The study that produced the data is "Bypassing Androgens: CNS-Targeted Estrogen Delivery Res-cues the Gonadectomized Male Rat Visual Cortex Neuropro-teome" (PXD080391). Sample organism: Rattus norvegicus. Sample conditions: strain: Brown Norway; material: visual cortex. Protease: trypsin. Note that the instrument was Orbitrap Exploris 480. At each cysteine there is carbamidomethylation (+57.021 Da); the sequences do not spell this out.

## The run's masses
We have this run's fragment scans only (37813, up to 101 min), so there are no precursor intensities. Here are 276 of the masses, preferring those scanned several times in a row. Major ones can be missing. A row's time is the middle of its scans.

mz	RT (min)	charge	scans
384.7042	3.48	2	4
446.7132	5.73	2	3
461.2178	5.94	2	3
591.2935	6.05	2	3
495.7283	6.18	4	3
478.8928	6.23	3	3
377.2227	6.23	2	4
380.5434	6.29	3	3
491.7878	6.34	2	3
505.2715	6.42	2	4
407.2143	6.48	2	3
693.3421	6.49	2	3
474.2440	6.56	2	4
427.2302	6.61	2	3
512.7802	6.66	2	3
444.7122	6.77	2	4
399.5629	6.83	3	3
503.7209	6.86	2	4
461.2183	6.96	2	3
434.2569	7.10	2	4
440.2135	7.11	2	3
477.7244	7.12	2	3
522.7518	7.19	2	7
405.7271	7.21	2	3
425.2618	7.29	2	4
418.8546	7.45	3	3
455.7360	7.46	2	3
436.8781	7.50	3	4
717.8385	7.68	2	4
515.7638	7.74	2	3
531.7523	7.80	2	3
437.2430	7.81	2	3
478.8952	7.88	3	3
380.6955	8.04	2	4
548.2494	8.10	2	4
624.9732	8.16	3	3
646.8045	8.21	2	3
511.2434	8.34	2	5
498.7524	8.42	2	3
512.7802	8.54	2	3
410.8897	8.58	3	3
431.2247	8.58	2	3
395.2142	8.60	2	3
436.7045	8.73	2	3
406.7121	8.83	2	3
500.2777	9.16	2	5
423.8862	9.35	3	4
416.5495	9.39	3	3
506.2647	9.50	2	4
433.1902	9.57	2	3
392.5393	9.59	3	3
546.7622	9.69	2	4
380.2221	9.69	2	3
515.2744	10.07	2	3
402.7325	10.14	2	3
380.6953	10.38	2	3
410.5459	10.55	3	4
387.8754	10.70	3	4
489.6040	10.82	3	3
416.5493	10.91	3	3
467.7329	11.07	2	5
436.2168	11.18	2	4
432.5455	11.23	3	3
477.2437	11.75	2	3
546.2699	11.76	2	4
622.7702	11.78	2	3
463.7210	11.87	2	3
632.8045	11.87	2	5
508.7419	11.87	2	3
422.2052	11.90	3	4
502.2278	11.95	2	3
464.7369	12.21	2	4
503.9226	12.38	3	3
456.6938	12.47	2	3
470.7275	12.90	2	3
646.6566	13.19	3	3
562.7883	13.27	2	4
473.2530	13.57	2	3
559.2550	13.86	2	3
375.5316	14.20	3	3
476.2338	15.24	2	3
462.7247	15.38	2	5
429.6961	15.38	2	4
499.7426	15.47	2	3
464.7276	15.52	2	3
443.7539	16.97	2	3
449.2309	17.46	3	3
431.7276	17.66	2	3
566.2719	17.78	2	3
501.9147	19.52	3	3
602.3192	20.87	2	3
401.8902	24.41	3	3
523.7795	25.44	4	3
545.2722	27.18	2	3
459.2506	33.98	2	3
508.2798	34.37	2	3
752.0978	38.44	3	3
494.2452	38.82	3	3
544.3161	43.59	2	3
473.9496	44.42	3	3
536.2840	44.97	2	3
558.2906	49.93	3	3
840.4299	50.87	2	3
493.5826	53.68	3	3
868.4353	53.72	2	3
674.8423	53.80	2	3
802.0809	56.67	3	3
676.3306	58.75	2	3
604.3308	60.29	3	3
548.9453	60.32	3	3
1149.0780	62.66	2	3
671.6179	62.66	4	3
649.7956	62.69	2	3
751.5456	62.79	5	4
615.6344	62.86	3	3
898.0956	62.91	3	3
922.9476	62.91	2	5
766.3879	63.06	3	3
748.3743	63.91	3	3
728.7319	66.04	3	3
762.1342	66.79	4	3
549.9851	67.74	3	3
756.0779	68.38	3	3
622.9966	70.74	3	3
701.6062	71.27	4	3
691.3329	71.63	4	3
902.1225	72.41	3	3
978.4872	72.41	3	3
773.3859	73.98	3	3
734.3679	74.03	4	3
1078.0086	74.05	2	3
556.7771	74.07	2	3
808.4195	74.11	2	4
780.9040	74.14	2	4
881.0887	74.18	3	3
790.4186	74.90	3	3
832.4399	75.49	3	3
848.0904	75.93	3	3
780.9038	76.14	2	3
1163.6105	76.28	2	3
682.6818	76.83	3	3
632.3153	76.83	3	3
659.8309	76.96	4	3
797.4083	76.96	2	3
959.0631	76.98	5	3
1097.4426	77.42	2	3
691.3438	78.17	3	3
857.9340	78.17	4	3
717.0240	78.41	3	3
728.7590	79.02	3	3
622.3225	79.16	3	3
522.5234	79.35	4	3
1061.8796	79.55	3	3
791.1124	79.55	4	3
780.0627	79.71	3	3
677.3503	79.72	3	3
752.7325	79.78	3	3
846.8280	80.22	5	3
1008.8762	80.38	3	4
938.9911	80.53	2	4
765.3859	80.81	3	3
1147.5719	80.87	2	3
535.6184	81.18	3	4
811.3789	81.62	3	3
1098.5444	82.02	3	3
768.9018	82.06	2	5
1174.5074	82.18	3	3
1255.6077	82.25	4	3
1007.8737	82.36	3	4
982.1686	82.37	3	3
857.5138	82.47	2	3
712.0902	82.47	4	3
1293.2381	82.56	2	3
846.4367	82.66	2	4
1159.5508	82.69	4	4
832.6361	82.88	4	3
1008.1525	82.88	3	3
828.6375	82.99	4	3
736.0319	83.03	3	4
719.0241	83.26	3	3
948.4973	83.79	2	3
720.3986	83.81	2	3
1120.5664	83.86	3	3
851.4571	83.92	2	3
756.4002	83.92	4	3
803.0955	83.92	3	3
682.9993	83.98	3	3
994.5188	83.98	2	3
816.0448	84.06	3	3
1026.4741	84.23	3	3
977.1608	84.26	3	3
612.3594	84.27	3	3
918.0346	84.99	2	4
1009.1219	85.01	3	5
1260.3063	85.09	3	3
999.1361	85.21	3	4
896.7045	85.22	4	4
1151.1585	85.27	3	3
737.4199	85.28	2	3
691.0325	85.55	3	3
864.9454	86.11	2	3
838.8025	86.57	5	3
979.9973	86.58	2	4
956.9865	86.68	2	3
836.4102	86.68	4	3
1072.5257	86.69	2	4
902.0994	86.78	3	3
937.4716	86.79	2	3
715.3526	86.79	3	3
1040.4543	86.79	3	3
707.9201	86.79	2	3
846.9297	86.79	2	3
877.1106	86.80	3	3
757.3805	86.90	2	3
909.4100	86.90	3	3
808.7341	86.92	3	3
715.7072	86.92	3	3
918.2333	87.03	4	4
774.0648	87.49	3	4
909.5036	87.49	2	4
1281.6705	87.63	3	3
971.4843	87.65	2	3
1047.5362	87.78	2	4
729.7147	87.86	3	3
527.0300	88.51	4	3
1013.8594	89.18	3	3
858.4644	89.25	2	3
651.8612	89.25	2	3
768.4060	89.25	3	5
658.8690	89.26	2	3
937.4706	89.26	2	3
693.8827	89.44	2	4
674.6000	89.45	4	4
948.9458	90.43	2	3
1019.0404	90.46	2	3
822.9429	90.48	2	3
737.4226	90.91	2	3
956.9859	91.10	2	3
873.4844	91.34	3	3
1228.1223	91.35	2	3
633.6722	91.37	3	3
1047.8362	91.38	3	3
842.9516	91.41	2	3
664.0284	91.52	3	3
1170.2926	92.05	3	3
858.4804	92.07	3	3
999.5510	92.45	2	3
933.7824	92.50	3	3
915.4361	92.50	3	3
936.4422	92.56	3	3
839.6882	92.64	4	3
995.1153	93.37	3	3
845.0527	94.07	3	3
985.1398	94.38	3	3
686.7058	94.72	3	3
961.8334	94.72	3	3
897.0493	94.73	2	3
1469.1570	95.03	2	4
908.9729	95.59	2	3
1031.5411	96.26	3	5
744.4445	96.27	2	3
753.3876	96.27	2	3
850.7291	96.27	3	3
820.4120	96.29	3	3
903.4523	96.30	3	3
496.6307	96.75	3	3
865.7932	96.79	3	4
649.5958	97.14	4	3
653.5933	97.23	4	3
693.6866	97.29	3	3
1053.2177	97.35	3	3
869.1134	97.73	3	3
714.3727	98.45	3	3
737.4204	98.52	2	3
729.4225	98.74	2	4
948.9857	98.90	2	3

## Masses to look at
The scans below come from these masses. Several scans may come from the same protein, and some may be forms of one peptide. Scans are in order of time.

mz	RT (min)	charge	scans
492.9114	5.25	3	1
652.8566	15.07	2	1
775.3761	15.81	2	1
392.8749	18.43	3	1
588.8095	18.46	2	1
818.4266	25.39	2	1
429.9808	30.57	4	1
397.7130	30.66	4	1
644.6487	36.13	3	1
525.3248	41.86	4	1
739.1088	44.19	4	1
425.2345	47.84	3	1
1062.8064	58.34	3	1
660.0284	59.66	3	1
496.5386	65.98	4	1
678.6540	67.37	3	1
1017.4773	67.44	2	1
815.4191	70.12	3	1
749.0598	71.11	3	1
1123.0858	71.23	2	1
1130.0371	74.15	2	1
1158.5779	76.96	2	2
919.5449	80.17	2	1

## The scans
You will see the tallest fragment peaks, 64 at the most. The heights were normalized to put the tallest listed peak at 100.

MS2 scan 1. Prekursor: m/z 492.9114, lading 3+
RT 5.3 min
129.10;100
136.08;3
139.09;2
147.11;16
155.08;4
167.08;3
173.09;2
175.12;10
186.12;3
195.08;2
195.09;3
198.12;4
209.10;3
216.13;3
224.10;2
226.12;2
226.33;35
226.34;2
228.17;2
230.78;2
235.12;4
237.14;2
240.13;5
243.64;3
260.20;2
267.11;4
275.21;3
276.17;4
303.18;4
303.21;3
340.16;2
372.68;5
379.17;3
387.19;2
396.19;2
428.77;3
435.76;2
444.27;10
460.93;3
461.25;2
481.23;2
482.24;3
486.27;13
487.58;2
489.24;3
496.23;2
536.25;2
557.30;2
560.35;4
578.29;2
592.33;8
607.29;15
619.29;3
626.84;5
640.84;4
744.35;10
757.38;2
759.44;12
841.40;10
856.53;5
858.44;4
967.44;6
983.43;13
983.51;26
Labelled peaks:
  129.10 y1-H2O
  147.11 y1
  486.27 y5
  841.40 y9-NH3
  198.12 b2-H2O
  858.44 y9
  243.64 y5 2+
  216.13 b2
  482.24 b4
  619.29 b5
  489.24 y10-H2O 2+
  387.19 b7-H2O 2+
  396.19 b7 2+
  536.25 b10-NH3 2+
  557.30 y6
  173.09 b3 2+
  757.38 y8
  496.23 b9 2+
Call: SKEHHTAEAPGGQK, almost certain
From: Calmodulin-regulated spectrin-associated protein 2 (Camsap2, D4AEC2)

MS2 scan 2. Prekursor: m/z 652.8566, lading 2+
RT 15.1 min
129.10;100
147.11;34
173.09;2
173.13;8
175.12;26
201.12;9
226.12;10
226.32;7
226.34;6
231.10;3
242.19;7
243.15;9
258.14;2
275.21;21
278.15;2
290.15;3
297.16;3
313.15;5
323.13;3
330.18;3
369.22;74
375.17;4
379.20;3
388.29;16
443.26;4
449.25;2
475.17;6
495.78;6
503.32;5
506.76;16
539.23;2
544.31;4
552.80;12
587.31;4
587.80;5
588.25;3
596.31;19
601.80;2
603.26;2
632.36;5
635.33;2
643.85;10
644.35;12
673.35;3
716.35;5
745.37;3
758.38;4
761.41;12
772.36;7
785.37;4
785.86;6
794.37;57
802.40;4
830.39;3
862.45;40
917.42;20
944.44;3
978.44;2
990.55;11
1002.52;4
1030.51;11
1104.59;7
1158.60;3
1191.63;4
Labelled peaks:
  129.10 y1-H2O
  862.45 y7
  147.11 y1
  275.21 y2
  917.42 b8
  596.31 y10 2+
  388.29 y3
  552.80 y9 2+
  644.35 precursor-NH3 2+
  761.41 y6
  990.55 y8
  1030.51 b9
  643.85 precursor-H2O 2+
  201.12 b2
  243.15 int. NK
  173.13 a2
  1104.59 y9
  242.19 int. IK
  475.17 int. TEED
  495.78 y8 2+
  587.80 y10-NH3 2+
  503.32 y4
  632.36 y5
  544.31 b5
  785.37 b7-NH3
  443.26 b4
  1191.63 y10
  802.40 b7
  1002.52 a9
  587.31 y10-H2O 2+
  1158.60 b10
  297.16 b3-H2O
  231.10 int. TE
  673.35 b6
  330.18 int. SNK
Call: LSNKTEEDIKK, almost certain
From: Growth arrest-specific protein 7 (Gas7, O55148)

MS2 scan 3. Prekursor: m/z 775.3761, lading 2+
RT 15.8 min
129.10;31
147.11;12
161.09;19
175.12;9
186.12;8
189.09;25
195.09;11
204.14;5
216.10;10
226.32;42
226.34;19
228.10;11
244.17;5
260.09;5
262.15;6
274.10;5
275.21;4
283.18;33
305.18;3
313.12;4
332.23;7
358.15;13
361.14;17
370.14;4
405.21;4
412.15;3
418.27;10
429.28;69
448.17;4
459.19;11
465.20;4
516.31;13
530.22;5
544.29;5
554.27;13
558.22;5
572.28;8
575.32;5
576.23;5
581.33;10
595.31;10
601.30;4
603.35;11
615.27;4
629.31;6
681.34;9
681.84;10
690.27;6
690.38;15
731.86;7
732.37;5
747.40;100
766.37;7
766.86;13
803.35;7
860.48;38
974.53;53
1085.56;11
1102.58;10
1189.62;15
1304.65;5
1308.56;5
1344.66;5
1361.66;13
Labelled peaks:
  747.40 y8
  429.28 y4
  974.53 y10
  860.48 y9
  283.18 int. PGK
  129.10 y1-H2O
  189.09 b2
  161.09 a2
  361.14 b4
  690.38 y7
  1189.62 y12
  516.31 y5
  766.86 precursor-NH3 2+
  1361.66 y14
  147.11 y1
  1085.56 y11-NH3
  603.35 y6
  228.10 b3-H2O
  595.31 y12 2+
  216.10 int. SQ
  681.84 y14 2+ isotope
  1102.58 y11
  681.34 y14 2+
  186.12 int. GK
  766.37 precursor-H2O 2+
  803.35 b8
  731.86 y15 2+
  332.23 y3
  690.27 b7
  558.22 b6-H2O
  576.23 b6
  260.09 int. GDS
  274.10 int. TGD
  1344.66 y14-NH3
  1304.65 y13
  448.17 b5
  275.21 y2
Call: STGDSQNLGSSSPGKK, almost certain
From: a variant or close relative of Growth arrest-specific protein 7 (Gas7, O55148)

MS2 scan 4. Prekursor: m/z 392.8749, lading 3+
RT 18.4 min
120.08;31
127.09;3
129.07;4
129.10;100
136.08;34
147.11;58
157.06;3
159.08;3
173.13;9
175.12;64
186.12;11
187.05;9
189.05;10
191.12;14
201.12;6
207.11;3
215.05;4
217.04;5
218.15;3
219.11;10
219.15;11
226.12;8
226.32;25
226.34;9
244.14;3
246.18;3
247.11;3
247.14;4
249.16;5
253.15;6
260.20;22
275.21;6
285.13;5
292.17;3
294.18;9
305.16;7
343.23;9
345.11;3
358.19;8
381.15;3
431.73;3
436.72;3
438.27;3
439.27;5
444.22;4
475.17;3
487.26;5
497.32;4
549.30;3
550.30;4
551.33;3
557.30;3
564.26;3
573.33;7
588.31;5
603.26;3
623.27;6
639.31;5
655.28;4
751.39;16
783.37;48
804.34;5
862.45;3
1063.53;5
Compared with scan 2, the neutral mass is about 128.10 Da lighter. The peaks in common include that scan's b2 and y1. Moved by the same mass, divided by the ion's charge: that scan's y3 to 260.20 (y2 here), y8 to 862.45 (y7 here), y8 2+ to 431.73 (y7 2+ here), y10 to 1063.53 (y9 here).
Labelled peaks:
  129.10 y1-H2O
  147.11 y1
  260.20 y2
  173.13 a2
  201.12 b2
  1063.53 y9
  862.45 y7
  431.73 y7 2+
Call: LSNKTEEDIK, almost certain
From: Growth arrest-specific protein 7 (Gas7, O55148)

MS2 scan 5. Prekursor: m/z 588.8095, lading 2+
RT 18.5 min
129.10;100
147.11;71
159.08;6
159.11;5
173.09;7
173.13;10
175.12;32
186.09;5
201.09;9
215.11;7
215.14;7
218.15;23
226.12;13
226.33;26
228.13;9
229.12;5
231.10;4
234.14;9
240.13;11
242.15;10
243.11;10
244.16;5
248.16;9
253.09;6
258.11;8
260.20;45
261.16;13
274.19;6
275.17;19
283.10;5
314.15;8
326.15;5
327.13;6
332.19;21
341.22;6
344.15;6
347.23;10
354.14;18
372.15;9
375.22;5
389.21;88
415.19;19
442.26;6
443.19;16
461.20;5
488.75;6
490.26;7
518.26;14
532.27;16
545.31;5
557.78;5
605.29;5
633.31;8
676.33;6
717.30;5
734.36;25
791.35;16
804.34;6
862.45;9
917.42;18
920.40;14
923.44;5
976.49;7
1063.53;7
The same neutral mass as scan 4, in a different charge state and at about the same time. Shared peaks include scan 4's y1, y2, y7 and y9.
Labelled peaks:
  129.10 y1-H2O
  147.11 y1
  260.20 y2
  734.36 y6
  917.42 b8
  532.27 y9 2+
  173.13 a2
  862.45 y7
  633.31 y5
  1063.53 y9
  976.49 y8
  488.75 y8 2+
  375.22 y3
Call: LSNKTEEDIK, almost certain
From: Growth arrest-specific protein 7 (Gas7, O55148)

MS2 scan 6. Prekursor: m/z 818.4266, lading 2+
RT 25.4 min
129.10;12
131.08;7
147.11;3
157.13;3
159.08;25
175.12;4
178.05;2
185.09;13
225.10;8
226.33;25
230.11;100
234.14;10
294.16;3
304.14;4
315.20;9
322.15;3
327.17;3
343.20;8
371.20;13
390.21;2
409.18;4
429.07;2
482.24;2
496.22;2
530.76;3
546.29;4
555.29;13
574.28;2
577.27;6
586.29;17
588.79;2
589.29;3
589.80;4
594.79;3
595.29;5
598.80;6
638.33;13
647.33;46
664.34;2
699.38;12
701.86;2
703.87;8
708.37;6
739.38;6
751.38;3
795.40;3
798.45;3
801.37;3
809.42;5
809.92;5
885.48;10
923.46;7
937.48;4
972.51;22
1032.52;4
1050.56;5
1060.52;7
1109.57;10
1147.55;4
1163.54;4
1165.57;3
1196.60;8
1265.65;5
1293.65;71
Labelled peaks:
  230.11 b3
  1293.65 y12
  647.33 y12 2+
  159.08 b2
  972.51 y9
  586.29 y5
  638.33 y12-H2O 2+
  185.09 int. PS
  555.29 y10 2+
  371.20 y3
  699.38 y6
  129.10 y1-H2O
  885.48 y8
  1109.57 y10
  234.14 y2
  315.20 a4
  703.87 y13 2+
  1196.60 y11
  225.10 int. SH
  343.20 b4
  131.08 a2
  598.80 y11 2+
  809.92 precursor-H2O 2+ isotope
  1265.65 b13
  595.29 int. PSHSSV
  809.42 precursor-H2O 2+
  1050.56 b11
  546.29 y10-H2O 2+
  589.80 y11-H2O 2+
  937.48 b10
  409.18 int. PSHS
  304.14 int. PSH-H2O
  798.45 y7
  147.11 y1
  322.15 int. PSH
  751.38 b8
  496.22 int. PSHSS
  482.24 y4-NH3
  664.34 b7
  701.86 b14 2+
Call: SAALPSHSSVISQHSK, almost certain
From: Alpha-ketoglutarate dehydrogenase subunit 4 (Kgd4, A0A8I6AK02)

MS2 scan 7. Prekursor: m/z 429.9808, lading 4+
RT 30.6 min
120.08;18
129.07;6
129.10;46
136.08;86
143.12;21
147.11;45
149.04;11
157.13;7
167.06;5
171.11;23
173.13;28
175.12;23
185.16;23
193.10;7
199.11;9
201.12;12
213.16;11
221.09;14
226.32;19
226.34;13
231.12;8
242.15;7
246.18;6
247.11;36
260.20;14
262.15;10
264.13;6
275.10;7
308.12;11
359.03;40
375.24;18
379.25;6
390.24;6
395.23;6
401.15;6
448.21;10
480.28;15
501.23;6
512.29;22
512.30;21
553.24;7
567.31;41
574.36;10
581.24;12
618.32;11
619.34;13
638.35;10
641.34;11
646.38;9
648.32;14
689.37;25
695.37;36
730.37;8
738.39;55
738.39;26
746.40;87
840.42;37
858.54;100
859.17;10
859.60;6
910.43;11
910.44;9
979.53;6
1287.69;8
Labelled peaks:
  738.39 y6
  175.12 y1
  512.29 y4
  375.24 y3
  641.34 y5
  262.15 y2
  910.44 y8
  379.25 b3
Call: LKHVESIGDPEHISR, highly likely
From: Alpha-2-macroglobulin receptor-associated protein (Lrpap1, Q99068)

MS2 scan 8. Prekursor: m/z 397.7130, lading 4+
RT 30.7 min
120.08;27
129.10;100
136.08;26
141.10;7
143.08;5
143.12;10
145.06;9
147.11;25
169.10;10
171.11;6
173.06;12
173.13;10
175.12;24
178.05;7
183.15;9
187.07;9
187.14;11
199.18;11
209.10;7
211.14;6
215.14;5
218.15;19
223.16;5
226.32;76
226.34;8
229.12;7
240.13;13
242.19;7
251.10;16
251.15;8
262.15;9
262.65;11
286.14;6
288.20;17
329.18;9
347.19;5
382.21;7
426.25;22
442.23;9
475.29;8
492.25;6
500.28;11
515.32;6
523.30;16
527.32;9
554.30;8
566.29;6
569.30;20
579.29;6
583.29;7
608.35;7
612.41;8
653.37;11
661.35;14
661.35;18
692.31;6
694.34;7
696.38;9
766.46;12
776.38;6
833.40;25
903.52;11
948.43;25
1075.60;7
Labelled peaks:
  129.10 y1-H2O
  948.43 y9
  147.11 y1
  833.40 y8
  218.15 y2
  661.35 y6
  329.18 y3-H2O
  527.32 b5
  475.29 y4
  242.19 b2
  776.38 y7
  492.25 y14 3+
  347.19 y3
Call: LKVEGLDGDGEKEAK, almost certain
From: Alpha-2-macroglobulin receptor-associated protein (Lrpap1, Q99068)
Probably co-isolated: ITAHLVHELR, 3+, precursor 396.90. Ions: y1 175.12, b2 215.14, y2 288.20, y4 554.30, y5 653.37, y6 766.46, y7 903.52, y9 1075.60

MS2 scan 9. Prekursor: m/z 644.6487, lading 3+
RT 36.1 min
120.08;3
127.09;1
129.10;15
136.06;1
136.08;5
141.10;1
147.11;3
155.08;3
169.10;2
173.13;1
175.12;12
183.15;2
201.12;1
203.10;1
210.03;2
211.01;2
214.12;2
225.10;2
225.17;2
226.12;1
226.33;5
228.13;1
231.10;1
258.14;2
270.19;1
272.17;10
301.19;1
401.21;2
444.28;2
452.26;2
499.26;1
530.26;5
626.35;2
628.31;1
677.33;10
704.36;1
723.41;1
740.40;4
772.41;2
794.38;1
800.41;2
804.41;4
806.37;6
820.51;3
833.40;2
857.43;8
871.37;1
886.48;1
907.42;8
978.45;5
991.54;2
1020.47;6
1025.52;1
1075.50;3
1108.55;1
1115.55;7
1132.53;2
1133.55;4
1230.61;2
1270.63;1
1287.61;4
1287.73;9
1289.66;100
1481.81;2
Labelled peaks:
  175.12 y1
  272.17 y2
  677.33 y5
  857.43 b8
  907.42 y7
  806.37 y6
  530.26 y4
  136.08 imm Y
  978.45 y8
  120.08 imm F
  1075.50 y9
  401.21 y3
  1132.53 y10
  452.26 b4
  772.41 a7
  800.41 b7
  628.31 b12 2+
  226.12 int. GPA
  1025.52 b10
  1108.55 b11-H2O
Call: KVSHQGYGPATEFEEPR, almost certain
From: Alpha-2-macroglobulin receptor-associated protein (Lrpap1, Q99068)
Probably co-isolated: RLPENLYNDR, 2+, precursor 645.33. Ions: b2 270.19, b6 723.41, y6 794.38, b7 886.48, y8 1020.47, b9 1115.55, y9 1133.55

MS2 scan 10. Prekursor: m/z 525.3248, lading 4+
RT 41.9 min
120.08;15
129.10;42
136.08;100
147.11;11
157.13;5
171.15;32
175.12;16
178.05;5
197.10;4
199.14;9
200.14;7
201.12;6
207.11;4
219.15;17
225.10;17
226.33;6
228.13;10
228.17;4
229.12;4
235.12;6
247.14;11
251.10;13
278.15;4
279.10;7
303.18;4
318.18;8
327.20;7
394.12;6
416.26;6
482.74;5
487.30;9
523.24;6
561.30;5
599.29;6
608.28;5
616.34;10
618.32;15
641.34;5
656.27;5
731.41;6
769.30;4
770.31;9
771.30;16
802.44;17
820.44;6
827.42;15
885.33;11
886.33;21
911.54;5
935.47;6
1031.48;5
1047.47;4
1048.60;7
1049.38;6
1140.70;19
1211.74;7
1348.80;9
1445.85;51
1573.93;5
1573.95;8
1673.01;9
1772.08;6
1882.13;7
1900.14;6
Labelled peaks:
  1445.85 y12
  171.15 a2
  1140.70 y9
  175.12 y1
  120.08 imm F
  1673.01 y14
  1348.80 y11
  199.14 b2
  1573.95 y13
  1211.74 y10
  327.20 b3
  1772.08 y15
  1900.14 y16
Call: VVQVVKPHAPLIKFPNRR, almost certain
From: Alpha-ketoglutarate dehydrogenase subunit 4 (Kgd4, A0A8I6AK02)
Probably co-isolated: IGGHGGEYGEEALQR, 3+, precursor 524.92. Ions: b3 228.13, y2 303.18, y3 416.26, y4 487.30, b7 608.28, y5 616.34

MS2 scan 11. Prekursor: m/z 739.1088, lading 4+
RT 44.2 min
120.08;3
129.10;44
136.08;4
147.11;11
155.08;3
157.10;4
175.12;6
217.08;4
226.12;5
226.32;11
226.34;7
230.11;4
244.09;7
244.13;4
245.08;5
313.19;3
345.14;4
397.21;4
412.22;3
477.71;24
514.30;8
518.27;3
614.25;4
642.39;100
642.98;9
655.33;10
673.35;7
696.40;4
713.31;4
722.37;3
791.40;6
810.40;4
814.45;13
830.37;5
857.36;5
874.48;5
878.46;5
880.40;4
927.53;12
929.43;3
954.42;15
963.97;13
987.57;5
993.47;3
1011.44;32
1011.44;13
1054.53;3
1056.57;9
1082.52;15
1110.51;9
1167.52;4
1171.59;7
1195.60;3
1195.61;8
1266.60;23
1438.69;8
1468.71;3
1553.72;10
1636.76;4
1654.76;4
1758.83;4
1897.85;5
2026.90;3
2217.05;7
Labelled peaks:
  642.39 y5
  129.10 y1-H2O
  1082.52 b10
  814.45 y7
  927.53 y8
  147.11 y1
  1553.72 b14
  655.33 b12 2+
  1056.57 y9
  1195.61 b11
  1438.69 b13
  244.09 int. NE
  673.35 b6
  1171.59 y10
  245.08 int. ED
  1897.85 b17
  226.12 b2-H2O
  1636.76 b15-H2O
  230.11 int. TQ
  345.14 int. DTQ
  217.08 int. DT
  244.13 b2
  1654.76 b15
  810.40 b7
  313.19 y5-NH3 2+
  2026.90 b18
  1054.53 a10
  993.47 b9-H2O
Call: KDTQTVHSNALNEDTQDELGDPRLEK, almost certain
From: Alpha-2-macroglobulin receptor-associated protein (Lrpap1, Q99068)

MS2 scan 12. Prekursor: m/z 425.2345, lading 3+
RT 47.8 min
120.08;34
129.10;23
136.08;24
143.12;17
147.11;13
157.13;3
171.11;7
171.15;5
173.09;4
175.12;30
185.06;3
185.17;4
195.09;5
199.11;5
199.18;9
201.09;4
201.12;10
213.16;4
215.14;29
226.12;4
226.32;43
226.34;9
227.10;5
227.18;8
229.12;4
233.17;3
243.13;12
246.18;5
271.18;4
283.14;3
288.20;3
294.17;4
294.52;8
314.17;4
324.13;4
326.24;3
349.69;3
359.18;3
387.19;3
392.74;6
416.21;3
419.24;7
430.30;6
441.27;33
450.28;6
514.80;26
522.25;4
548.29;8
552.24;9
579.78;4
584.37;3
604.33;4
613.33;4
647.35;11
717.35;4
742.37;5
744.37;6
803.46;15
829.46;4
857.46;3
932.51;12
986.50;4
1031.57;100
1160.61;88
Labelled peaks:
  1031.57 y8
  1160.61 y9
  175.12 y1
  215.14 a2
  803.46 y6
  243.13 b2
  932.51 y7
  647.35 y5
  201.12 int. EV-CO
  548.29 y4
  419.24 y3
  986.50 b8
  229.12 int. EV
  271.18 y2-NH3
  288.20 y2
Call: LEVERVEMIR, almost certain
From: Growth arrest-specific protein 7 (Gas7, O55148)

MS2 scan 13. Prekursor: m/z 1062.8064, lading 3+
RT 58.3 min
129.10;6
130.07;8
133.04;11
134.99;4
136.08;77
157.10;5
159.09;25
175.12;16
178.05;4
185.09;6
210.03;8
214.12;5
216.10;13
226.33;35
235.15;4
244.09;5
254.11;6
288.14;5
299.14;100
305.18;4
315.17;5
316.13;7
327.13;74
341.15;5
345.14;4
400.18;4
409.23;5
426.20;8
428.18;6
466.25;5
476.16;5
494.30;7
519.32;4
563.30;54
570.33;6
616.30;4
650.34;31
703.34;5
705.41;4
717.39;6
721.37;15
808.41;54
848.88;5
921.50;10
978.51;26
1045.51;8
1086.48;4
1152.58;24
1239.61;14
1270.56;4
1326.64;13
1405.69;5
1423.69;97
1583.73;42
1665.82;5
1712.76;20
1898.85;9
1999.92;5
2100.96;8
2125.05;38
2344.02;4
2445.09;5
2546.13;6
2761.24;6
Labelled peaks:
  299.14 a2
  1423.69 y15
  136.08 imm Y
  327.13 b2
  808.41 y8
  563.30 y5
  1583.73 y16
  650.34 y6
  978.51 y10
  159.09 imm W
  1152.58 y12
  1712.76 y17
  175.12 y1
  721.37 y7
  1239.61 y13
  1326.64 y14
  216.10 int. NT
  133.04 imm C(cam)
  921.50 y9
  1898.85 y18
  426.20 b3
  2100.96 y20
  316.13 int. WE
  2546.13 y24
  185.09 int. PS
  2761.24 y26
  1405.69 y15-H2O
  409.23 y3
  703.34 y15-H2O 2+
  315.17 int. VNT
  466.25 y4
  476.16 int. WEC
  244.09 int. NE
  214.12 int. VN
  1999.92 y19
  2445.09 y23
  157.10 int. PS-CO
  288.14 int. TW
  345.14 int. TNE
  1270.56 b11-H2O
  2344.02 y22
  1086.48 b9
Call: YYVNTTTNETTWECPSSSSGISASPGPHR, almost certain
From: a variant or close relative of Growth arrest-specific protein 7 (Gas7, O55148)

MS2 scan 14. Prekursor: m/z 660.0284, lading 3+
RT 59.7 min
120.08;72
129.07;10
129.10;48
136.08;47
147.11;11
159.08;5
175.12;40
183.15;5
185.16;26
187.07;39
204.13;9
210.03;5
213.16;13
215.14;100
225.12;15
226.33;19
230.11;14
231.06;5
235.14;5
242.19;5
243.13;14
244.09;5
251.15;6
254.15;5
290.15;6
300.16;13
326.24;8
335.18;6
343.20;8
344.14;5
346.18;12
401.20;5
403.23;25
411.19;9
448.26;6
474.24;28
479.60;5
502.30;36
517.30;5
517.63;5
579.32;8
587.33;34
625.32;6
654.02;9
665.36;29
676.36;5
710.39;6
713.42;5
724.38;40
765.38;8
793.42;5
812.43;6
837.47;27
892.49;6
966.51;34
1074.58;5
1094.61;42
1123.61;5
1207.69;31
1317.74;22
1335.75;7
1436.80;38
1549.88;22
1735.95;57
Labelled peaks:
  215.14 a2
  1735.95 y15
  1094.61 y9
  175.12 y1
  724.38 y6
  187.07 int. GE
  1436.80 y12
  966.51 y8
  587.33 y5
  1207.69 y10
  474.24 y4
  837.47 y7
  1549.88 y13
  1317.74 y11-H2O
  225.12 b2-H2O
  243.13 b2
  230.11 int. TQ
  300.16 b3
  346.18 y3
  411.19 b4-H2O
  654.02 precursor-H2O 3+
  579.32 y15 3+
  343.20 int. LTQ
  1335.75 y11
  710.39 y12-NH3 2+
  625.32 b6-H2O
  251.15 int. LH
  401.20 int. GELT
  159.08 int. GE-CO
  1123.61 b10-H2O
  242.19 int. LK
Call: EIGELTQLKELHIQGNR, almost certain
From: Ras suppressor protein 1 (Rsu1, A0A8I5ZQM5)
Probably co-isolated: LVKEGEHVIDQGDDGDNFYVIDR, 4+, precursor 659.07. Ions: b2 213.16, y2 290.15, y3 403.23, y4 502.30, y5 665.36, b7 793.42, y6 812.43, b8 892.49

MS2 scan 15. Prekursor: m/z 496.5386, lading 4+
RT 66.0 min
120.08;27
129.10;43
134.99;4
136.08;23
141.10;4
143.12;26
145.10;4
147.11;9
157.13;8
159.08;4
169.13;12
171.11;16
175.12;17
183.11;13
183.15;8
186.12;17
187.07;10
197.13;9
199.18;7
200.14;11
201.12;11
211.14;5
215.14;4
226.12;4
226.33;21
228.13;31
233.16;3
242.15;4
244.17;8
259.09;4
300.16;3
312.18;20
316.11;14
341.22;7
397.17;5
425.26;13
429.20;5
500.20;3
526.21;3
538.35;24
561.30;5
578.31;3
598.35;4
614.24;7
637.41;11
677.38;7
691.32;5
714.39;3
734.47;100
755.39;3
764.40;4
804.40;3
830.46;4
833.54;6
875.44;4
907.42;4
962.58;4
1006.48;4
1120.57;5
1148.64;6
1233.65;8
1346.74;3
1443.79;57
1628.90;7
Labelled peaks:
  1443.79 y12
  120.08 imm F
  143.12 a2
  175.12 y1
  171.11 b2
  1233.65 y10
  1628.90 y14
  1120.57 y9
  242.15 b3
  1346.74 y11
Call: AVALGKPILCLFRPQSGR, highly likely
From: 5-hydroxymethyl-dUMP N-hydrolase (Dnph1, O35820)
Probably co-isolated: LNLGEEVPVIIHR, 3+, precursor 496.96. Ions: b2 228.13, y2 312.18, b3 341.22, y3 425.26, y4 538.35, y5 637.41, y6 734.47, b7 755.39, y7 833.54, y8 962.58, y10 1148.64

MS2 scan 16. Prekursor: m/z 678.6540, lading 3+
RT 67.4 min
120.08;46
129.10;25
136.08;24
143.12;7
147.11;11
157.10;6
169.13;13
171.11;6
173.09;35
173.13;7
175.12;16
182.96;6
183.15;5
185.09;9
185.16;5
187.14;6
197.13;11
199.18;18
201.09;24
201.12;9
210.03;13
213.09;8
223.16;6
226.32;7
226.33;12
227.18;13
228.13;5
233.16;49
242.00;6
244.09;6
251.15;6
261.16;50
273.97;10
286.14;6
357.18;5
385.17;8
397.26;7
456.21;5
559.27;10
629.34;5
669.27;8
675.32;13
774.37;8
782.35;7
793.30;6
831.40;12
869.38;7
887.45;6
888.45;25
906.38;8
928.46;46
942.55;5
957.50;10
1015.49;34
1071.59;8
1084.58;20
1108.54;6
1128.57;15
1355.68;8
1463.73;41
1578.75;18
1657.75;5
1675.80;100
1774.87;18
Labelled peaks:
  928.46 y8
  173.09 a2
  1015.49 y9
  129.10 y1-H2O
  201.09 b2
  136.08 imm Y
  1128.57 y10
  831.40 y7
  147.11 y1
  669.27 int. PSDMTH
  906.38 b8
  397.26 y3
  793.30 b7
  357.18 int. ENL
  629.34 y5
Call: AEEGYENLLSPSDMTHIK, almost certain
From: Alpha-2-macroglobulin receptor-associated protein (Lrpap1, Q99068)
Probably co-isolated: FLVPDYNDEIRQEQLR, 3+, precursor 679.01. Ions: y1 175.12, b2 261.16, y7 942.55, y8 1071.59, y11 1463.73, y12 1578.75, y13 1675.80, y14 1774.87

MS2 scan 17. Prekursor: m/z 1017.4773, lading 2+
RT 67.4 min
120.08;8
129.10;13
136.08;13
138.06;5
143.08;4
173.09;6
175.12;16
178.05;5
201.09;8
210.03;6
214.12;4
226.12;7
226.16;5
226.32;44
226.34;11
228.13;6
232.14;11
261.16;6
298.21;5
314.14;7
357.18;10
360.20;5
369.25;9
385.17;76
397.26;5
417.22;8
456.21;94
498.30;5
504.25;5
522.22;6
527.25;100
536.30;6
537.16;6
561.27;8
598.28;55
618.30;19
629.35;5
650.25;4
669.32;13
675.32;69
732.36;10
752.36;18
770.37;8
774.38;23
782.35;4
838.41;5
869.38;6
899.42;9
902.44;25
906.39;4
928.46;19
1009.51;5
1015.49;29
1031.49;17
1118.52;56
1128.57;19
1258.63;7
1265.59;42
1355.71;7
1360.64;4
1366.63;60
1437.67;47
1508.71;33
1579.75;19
Same neutral mass as scan 16, in a different charge state and at about the same time. Recurring here: that scan's b2, b8, y3, y5, y8, y9 and y10.
Labelled peaks:
  1015.49 y9
  928.46 y8
  1128.57 y10
  129.10 y1-H2O
  136.08 imm Y
  201.09 b2
  1355.71 y12
  173.09 a2
  629.35 y5
  498.30 y4
  397.26 y3
  906.39 b8
Call: AEEGYENLLSPSDMTHIK, highly likely
From: Alpha-2-macroglobulin receptor-associated protein (Lrpap1, Q99068)

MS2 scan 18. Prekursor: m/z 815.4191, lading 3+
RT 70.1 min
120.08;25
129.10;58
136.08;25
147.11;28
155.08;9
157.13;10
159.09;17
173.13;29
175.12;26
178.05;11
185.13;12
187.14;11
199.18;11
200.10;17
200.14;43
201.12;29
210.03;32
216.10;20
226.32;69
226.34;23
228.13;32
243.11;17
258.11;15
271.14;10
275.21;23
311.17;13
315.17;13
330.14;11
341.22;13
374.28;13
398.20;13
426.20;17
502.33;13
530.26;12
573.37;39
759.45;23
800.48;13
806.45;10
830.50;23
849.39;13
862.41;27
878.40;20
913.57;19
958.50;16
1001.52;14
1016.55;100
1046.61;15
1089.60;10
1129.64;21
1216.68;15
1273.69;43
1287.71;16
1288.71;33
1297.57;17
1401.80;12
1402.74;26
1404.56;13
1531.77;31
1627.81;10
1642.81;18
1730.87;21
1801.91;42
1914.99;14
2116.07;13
Labelled peaks:
  1016.55 y9
  129.10 y1-H2O
  200.14 int. QV-CO
  1273.69 y12
  1801.91 y17
  573.37 y5
  228.13 int. QV
  1531.77 y14
  173.13 a2
  201.12 b2
  147.11 y1
  1402.74 y13
  275.21 y2
  759.45 y6
  1730.87 y16
  1129.64 y10
  216.10 int. SQ
  1642.81 y15-NH3
  426.20 b4-NH3
  159.09 imm W
  243.11 int. QN
  200.10 int. AQ
  258.11 int. QE
  1216.68 y11
  1914.99 y18
  1001.52 y19 2+
  502.33 y4
  2116.07 y20
  374.28 y3
  315.17 int. NSL
  311.17 b3-H2O
  185.13 int. LA
  530.26 b5
  330.14 int. SQN
  271.14 int. AAQ
  157.13 int. LA-CO
Call: LSQNSLAAQEEGSLGEAWAQVKK, almost certain
From: Growth arrest-specific protein 7 (Gas7, O55148)

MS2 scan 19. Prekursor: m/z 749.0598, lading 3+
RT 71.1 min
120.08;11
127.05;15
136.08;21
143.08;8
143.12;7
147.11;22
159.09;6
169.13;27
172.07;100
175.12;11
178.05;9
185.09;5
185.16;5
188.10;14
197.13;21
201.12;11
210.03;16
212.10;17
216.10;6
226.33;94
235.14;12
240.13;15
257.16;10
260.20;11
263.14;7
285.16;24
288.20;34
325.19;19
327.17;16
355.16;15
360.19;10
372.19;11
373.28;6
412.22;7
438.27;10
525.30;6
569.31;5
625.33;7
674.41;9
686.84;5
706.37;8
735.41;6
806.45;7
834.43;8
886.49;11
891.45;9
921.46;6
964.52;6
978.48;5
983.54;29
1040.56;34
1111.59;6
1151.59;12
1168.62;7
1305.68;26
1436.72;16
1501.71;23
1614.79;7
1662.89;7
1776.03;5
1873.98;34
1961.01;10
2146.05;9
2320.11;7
Labelled peaks:
  172.07 b2
  1040.56 y10
  1873.98 y17
  983.54 y9
  1305.68 y12
  285.16 b3
  147.11 y1
  325.19 int. PNL
  212.10 int. PN
  1436.72 y13
  355.16 b4-NH3
  1151.59 y11-NH3
  201.12 int. LS
  260.20 y2
  372.19 b4
  886.49 y8
  257.16 a3
  1961.01 y18
  438.27 int. PNLL
  674.41 y6
  706.37 int. PNLLMH
  1168.62 y11
  1662.89 y15
  373.28 y3
  185.09 int. SP
  569.31 int. PNLLM
Call: GNLSPNLLMHQGPPDTAELIK, almost certain
From: Alpha-ketoglutarate dehydrogenase subunit 4 (Kgd4, A0A8I6AK02)
Probably co-isolated: NTPVYVSSPTWENHNGVFSAAGFKDIR, 4+, precursor 749.12. Ions: y1 175.12, b2 216.10, y2 288.20, b4 412.22, y6 735.41, y7 806.45, y9 964.52, y10 1111.59, y19 2146.05, y21 2320.11

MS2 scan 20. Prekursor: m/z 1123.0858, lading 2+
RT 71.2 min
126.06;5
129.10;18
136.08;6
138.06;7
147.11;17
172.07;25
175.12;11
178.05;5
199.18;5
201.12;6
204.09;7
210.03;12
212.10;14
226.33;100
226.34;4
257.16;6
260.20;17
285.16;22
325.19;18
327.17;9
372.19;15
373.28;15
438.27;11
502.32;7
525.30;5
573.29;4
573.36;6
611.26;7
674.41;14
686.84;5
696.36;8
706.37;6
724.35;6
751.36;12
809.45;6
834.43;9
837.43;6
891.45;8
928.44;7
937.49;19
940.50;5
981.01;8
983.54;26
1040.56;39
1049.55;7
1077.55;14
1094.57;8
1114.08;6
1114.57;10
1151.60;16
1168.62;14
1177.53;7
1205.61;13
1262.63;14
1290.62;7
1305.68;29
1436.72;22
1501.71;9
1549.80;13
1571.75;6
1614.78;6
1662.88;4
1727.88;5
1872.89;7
The same neutral mass as scan 19, in a different charge state and at about the same time. Shared peaks include that scan's y3, y6, y9, y10, y11, y12, y13 and y15.
Labelled peaks:
  1040.56 y10
  1305.68 y12
  983.54 y9
  172.07 b2
  1436.72 y13
  285.16 b3
  937.49 y17 2+
  129.10 y1-H2O
  325.19 int. PNL
  147.11 y1
  260.20 y2
  1151.60 y11-NH3
  372.19 b4
  373.28 y3
  674.41 y6
  212.10 int. PN
  1168.62 y11
  1262.63 b12
  1077.55 b10
  1549.80 y14
  1205.61 b11
  438.27 int. PNLL
  1114.57 precursor-NH3 2+
  981.01 y18 2+
  696.36 b7
  1094.57 y20 2+
  928.44 b18-NH3 2+
  502.32 y4
  1049.55 a10
  1872.89 b18
  611.26 int. PPDTAE
  201.12 int. LS
  1114.08 precursor-H2O 2+
  1571.75 b15
  706.37 int. PNLLMH
  573.36 y5
  809.45 b8
  257.16 a3
  940.50 b9
  1662.88 y15
Call: GNLSPNLLMHQGPPDTAELIK, almost certain
From: Alpha-ketoglutarate dehydrogenase subunit 4 (Kgd4, A0A8I6AK02)

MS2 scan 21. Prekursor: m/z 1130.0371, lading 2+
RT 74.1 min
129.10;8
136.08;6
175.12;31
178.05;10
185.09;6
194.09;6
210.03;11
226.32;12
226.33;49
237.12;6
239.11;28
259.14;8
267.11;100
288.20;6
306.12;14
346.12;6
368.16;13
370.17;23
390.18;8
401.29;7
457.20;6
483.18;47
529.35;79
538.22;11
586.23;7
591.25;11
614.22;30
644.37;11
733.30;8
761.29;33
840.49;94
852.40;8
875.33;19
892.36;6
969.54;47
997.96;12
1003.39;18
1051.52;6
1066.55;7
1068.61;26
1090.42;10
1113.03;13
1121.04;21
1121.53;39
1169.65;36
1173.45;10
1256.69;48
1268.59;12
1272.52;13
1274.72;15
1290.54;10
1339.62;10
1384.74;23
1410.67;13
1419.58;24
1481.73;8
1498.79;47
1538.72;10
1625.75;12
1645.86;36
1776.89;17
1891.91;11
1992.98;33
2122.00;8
Labelled peaks:
  267.11 b2
  840.49 y7
  529.35 y4
  1256.69 y11
  969.54 y8
  1498.79 y13
  483.18 b4
  1121.53 precursor-NH3 2+
  1645.86 y14
  1169.65 y10
  1992.98 y17
  761.29 b6
  175.12 y1
  614.22 b5
  239.11 a2
  1068.61 y9
  1419.58 b12
  1384.74 y12
  1121.04 precursor-H2O 2+
  875.33 b7
  1003.39 b8
  1776.89 y15
  368.16 b3
  1272.52 b11-H2O
  1891.91 y16
  644.37 y5
  1290.54 b11
  1090.42 b9
  1173.45 b10-H2O
  2122.00 y18
  733.30 a6
  390.18 int. FNQ
  401.29 y3
  586.23 a5
  346.12 int. ETD
  288.20 y2
Call: HETDMFNQSTVEPVDQLLR, almost certain
From: Growth arrest-specific protein 7 (Gas7, O55148)

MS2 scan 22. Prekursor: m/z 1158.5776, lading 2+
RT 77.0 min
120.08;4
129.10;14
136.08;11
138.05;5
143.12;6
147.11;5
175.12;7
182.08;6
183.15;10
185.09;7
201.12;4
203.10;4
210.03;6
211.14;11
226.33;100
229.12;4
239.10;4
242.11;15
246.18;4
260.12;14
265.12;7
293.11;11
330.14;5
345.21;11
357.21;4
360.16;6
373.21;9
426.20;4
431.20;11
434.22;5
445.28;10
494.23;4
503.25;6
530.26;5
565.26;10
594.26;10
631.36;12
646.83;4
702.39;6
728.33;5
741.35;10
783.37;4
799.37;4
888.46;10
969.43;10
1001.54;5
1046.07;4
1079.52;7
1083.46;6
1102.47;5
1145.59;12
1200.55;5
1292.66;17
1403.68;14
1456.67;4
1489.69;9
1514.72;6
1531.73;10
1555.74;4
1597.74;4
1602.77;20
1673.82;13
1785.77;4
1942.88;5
Compared with scan 18, this peptide measures about 128.09 Da lighter. The peaks in common include scan 18's b2, b5 and y1. Shifted by that mass: that scan's y3 to 246.18 (y2 here), y5 to 445.28 (y4 here), y6 to 631.36 (y5 here), y9 to 888.46 (y8 here), y10 to 1001.54 (y9 here).
Labelled peaks:
  1602.77 y15
  1403.68 y13
  129.10 y1-H2O
  1673.82 y16
  1145.59 y11
  631.36 y5
  445.28 y4
  888.46 y8
  1531.73 y14
  702.39 y6
  1514.72 y14-NH3
  147.11 y1
  330.14 int. SQN
  530.26 b5
  1001.54 y9
  201.12 b2
  357.21 y3-NH3
  426.20 b4-NH3
  246.18 y2
  1597.74 b16-NH3
Call: LSQNSLAAQEEGSLGEAWAQVK, almost certain
From: Growth arrest-specific protein 7 (Gas7, O55148)

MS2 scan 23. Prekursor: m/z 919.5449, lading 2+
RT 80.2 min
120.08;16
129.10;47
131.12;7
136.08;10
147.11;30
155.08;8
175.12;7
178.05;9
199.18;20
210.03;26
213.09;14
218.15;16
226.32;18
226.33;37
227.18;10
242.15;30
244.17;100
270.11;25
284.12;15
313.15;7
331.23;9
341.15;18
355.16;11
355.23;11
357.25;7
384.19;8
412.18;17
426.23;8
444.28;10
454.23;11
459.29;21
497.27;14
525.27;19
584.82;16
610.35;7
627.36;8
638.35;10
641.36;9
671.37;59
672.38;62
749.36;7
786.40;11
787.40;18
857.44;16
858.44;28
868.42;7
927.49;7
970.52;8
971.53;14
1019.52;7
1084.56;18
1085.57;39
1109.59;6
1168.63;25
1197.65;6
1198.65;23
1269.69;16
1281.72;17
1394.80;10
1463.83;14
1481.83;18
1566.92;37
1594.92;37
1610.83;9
Labelled peaks:
  244.17 y2
  129.10 y1-H2O
  1566.92 a14
  1594.92 b14
  147.11 y1
  242.15 b2
  1168.63 b10
  1481.83 b13
  1281.72 b11
  584.82 b10 2+
  1463.83 b13-H2O
  355.23 b3
  444.28 y4
  1394.80 b12
  641.36 b11 2+
  357.25 y3
Call: LQILSLRDNDLISLPK, almost certain
From: Ras suppressor protein 1 (Rsu1, A0A8I5ZQM5)
Probably co-isolated: LLGPDAAINLADPDGALAK, 2+, precursor 918.00. Ions: y2 218.15, b2 227.18, y3 331.23, y5 459.29, b7 638.35, y7 671.37, y8 786.40, y9 857.44, y10 970.52, y11 1084.56, y12 1197.65

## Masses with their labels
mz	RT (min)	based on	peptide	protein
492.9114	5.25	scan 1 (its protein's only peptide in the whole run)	SKEHHTAEAPGGQK	Camsap2 (rests on one peptide)
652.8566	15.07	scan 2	LSNKTEEDIKK	Gas7
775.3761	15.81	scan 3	STGDSQNLGSSSPGKK	a variant or close relative of Gas7
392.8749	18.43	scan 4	LSNKTEEDIK	Gas7
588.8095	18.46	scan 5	LSNKTEEDIK	Gas7
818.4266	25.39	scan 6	SAALPSHSSVISQHSK	Kgd4
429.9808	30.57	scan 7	LKHVESIGDPEHISR	Lrpap1
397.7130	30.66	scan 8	LKVEGLDGDGEKEAK	Lrpap1
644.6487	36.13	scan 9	KVSHQGYGPATEFEEPR	Lrpap1
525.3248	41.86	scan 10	VVQVVKPHAPLIKFPNRR	Kgd4
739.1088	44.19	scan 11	KDTQTVHSNALNEDTQDELGDPRLEK	Lrpap1
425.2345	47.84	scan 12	LEVERVEMIR	Gas7
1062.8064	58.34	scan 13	YYVNTTTNETTWECPSSSSGISASPGPHR	a variant or close relative of Gas7
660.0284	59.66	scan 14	EIGELTQLKELHIQGNR	Rsu1
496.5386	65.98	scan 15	AVALGKPILCLFRPQSGR	Dnph1
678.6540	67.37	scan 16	AEEGYENLLSPSDMTHIK	Lrpap1
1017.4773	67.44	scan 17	AEEGYENLLSPSDMTHIK	Lrpap1
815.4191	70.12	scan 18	LSQNSLAAQEEGSLGEAWAQVKK	Gas7
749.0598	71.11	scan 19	GNLSPNLLMHQGPPDTAELIK	Kgd4
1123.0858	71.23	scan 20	GNLSPNLLMHQGPPDTAELIK	Kgd4
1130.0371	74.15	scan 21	HETDMFNQSTVEPVDQLLR	Gas7
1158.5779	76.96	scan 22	LSQNSLAAQEEGSLGEAWAQVK	Gas7
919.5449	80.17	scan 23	LQILSLRDNDLISLPK	Rsu1

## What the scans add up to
- Scans 2, 3, 4, 5, 12, 13, 18, 21 and 22: 8 peptides of Growth arrest-specific protein 7 (Gas7, O55148) or of its close relatives.
- Scans 6, 10, 19 and 20: 3 peptides of Alpha-ketoglutarate dehydrogenase subunit 4 (Kgd4, A0A8I6AK02). These scans cover residues 64-81 and 94-130 of its 155 residues.
- Scans 7, 8, 9, 11, 16 and 17: 5 peptides of Alpha-2-macroglobulin receptor-associated protein (Lrpap1, Q99068). These scans cover residues 99-113, 131-156, 199-216, 243-259 and 308-322 of its 360 residues.
- Scans 14 and 23: 2 peptides of Ras suppressor protein 1 (Rsu1, A0A8I5ZQM5). These scans cover residues 159-191 of its 277 residues.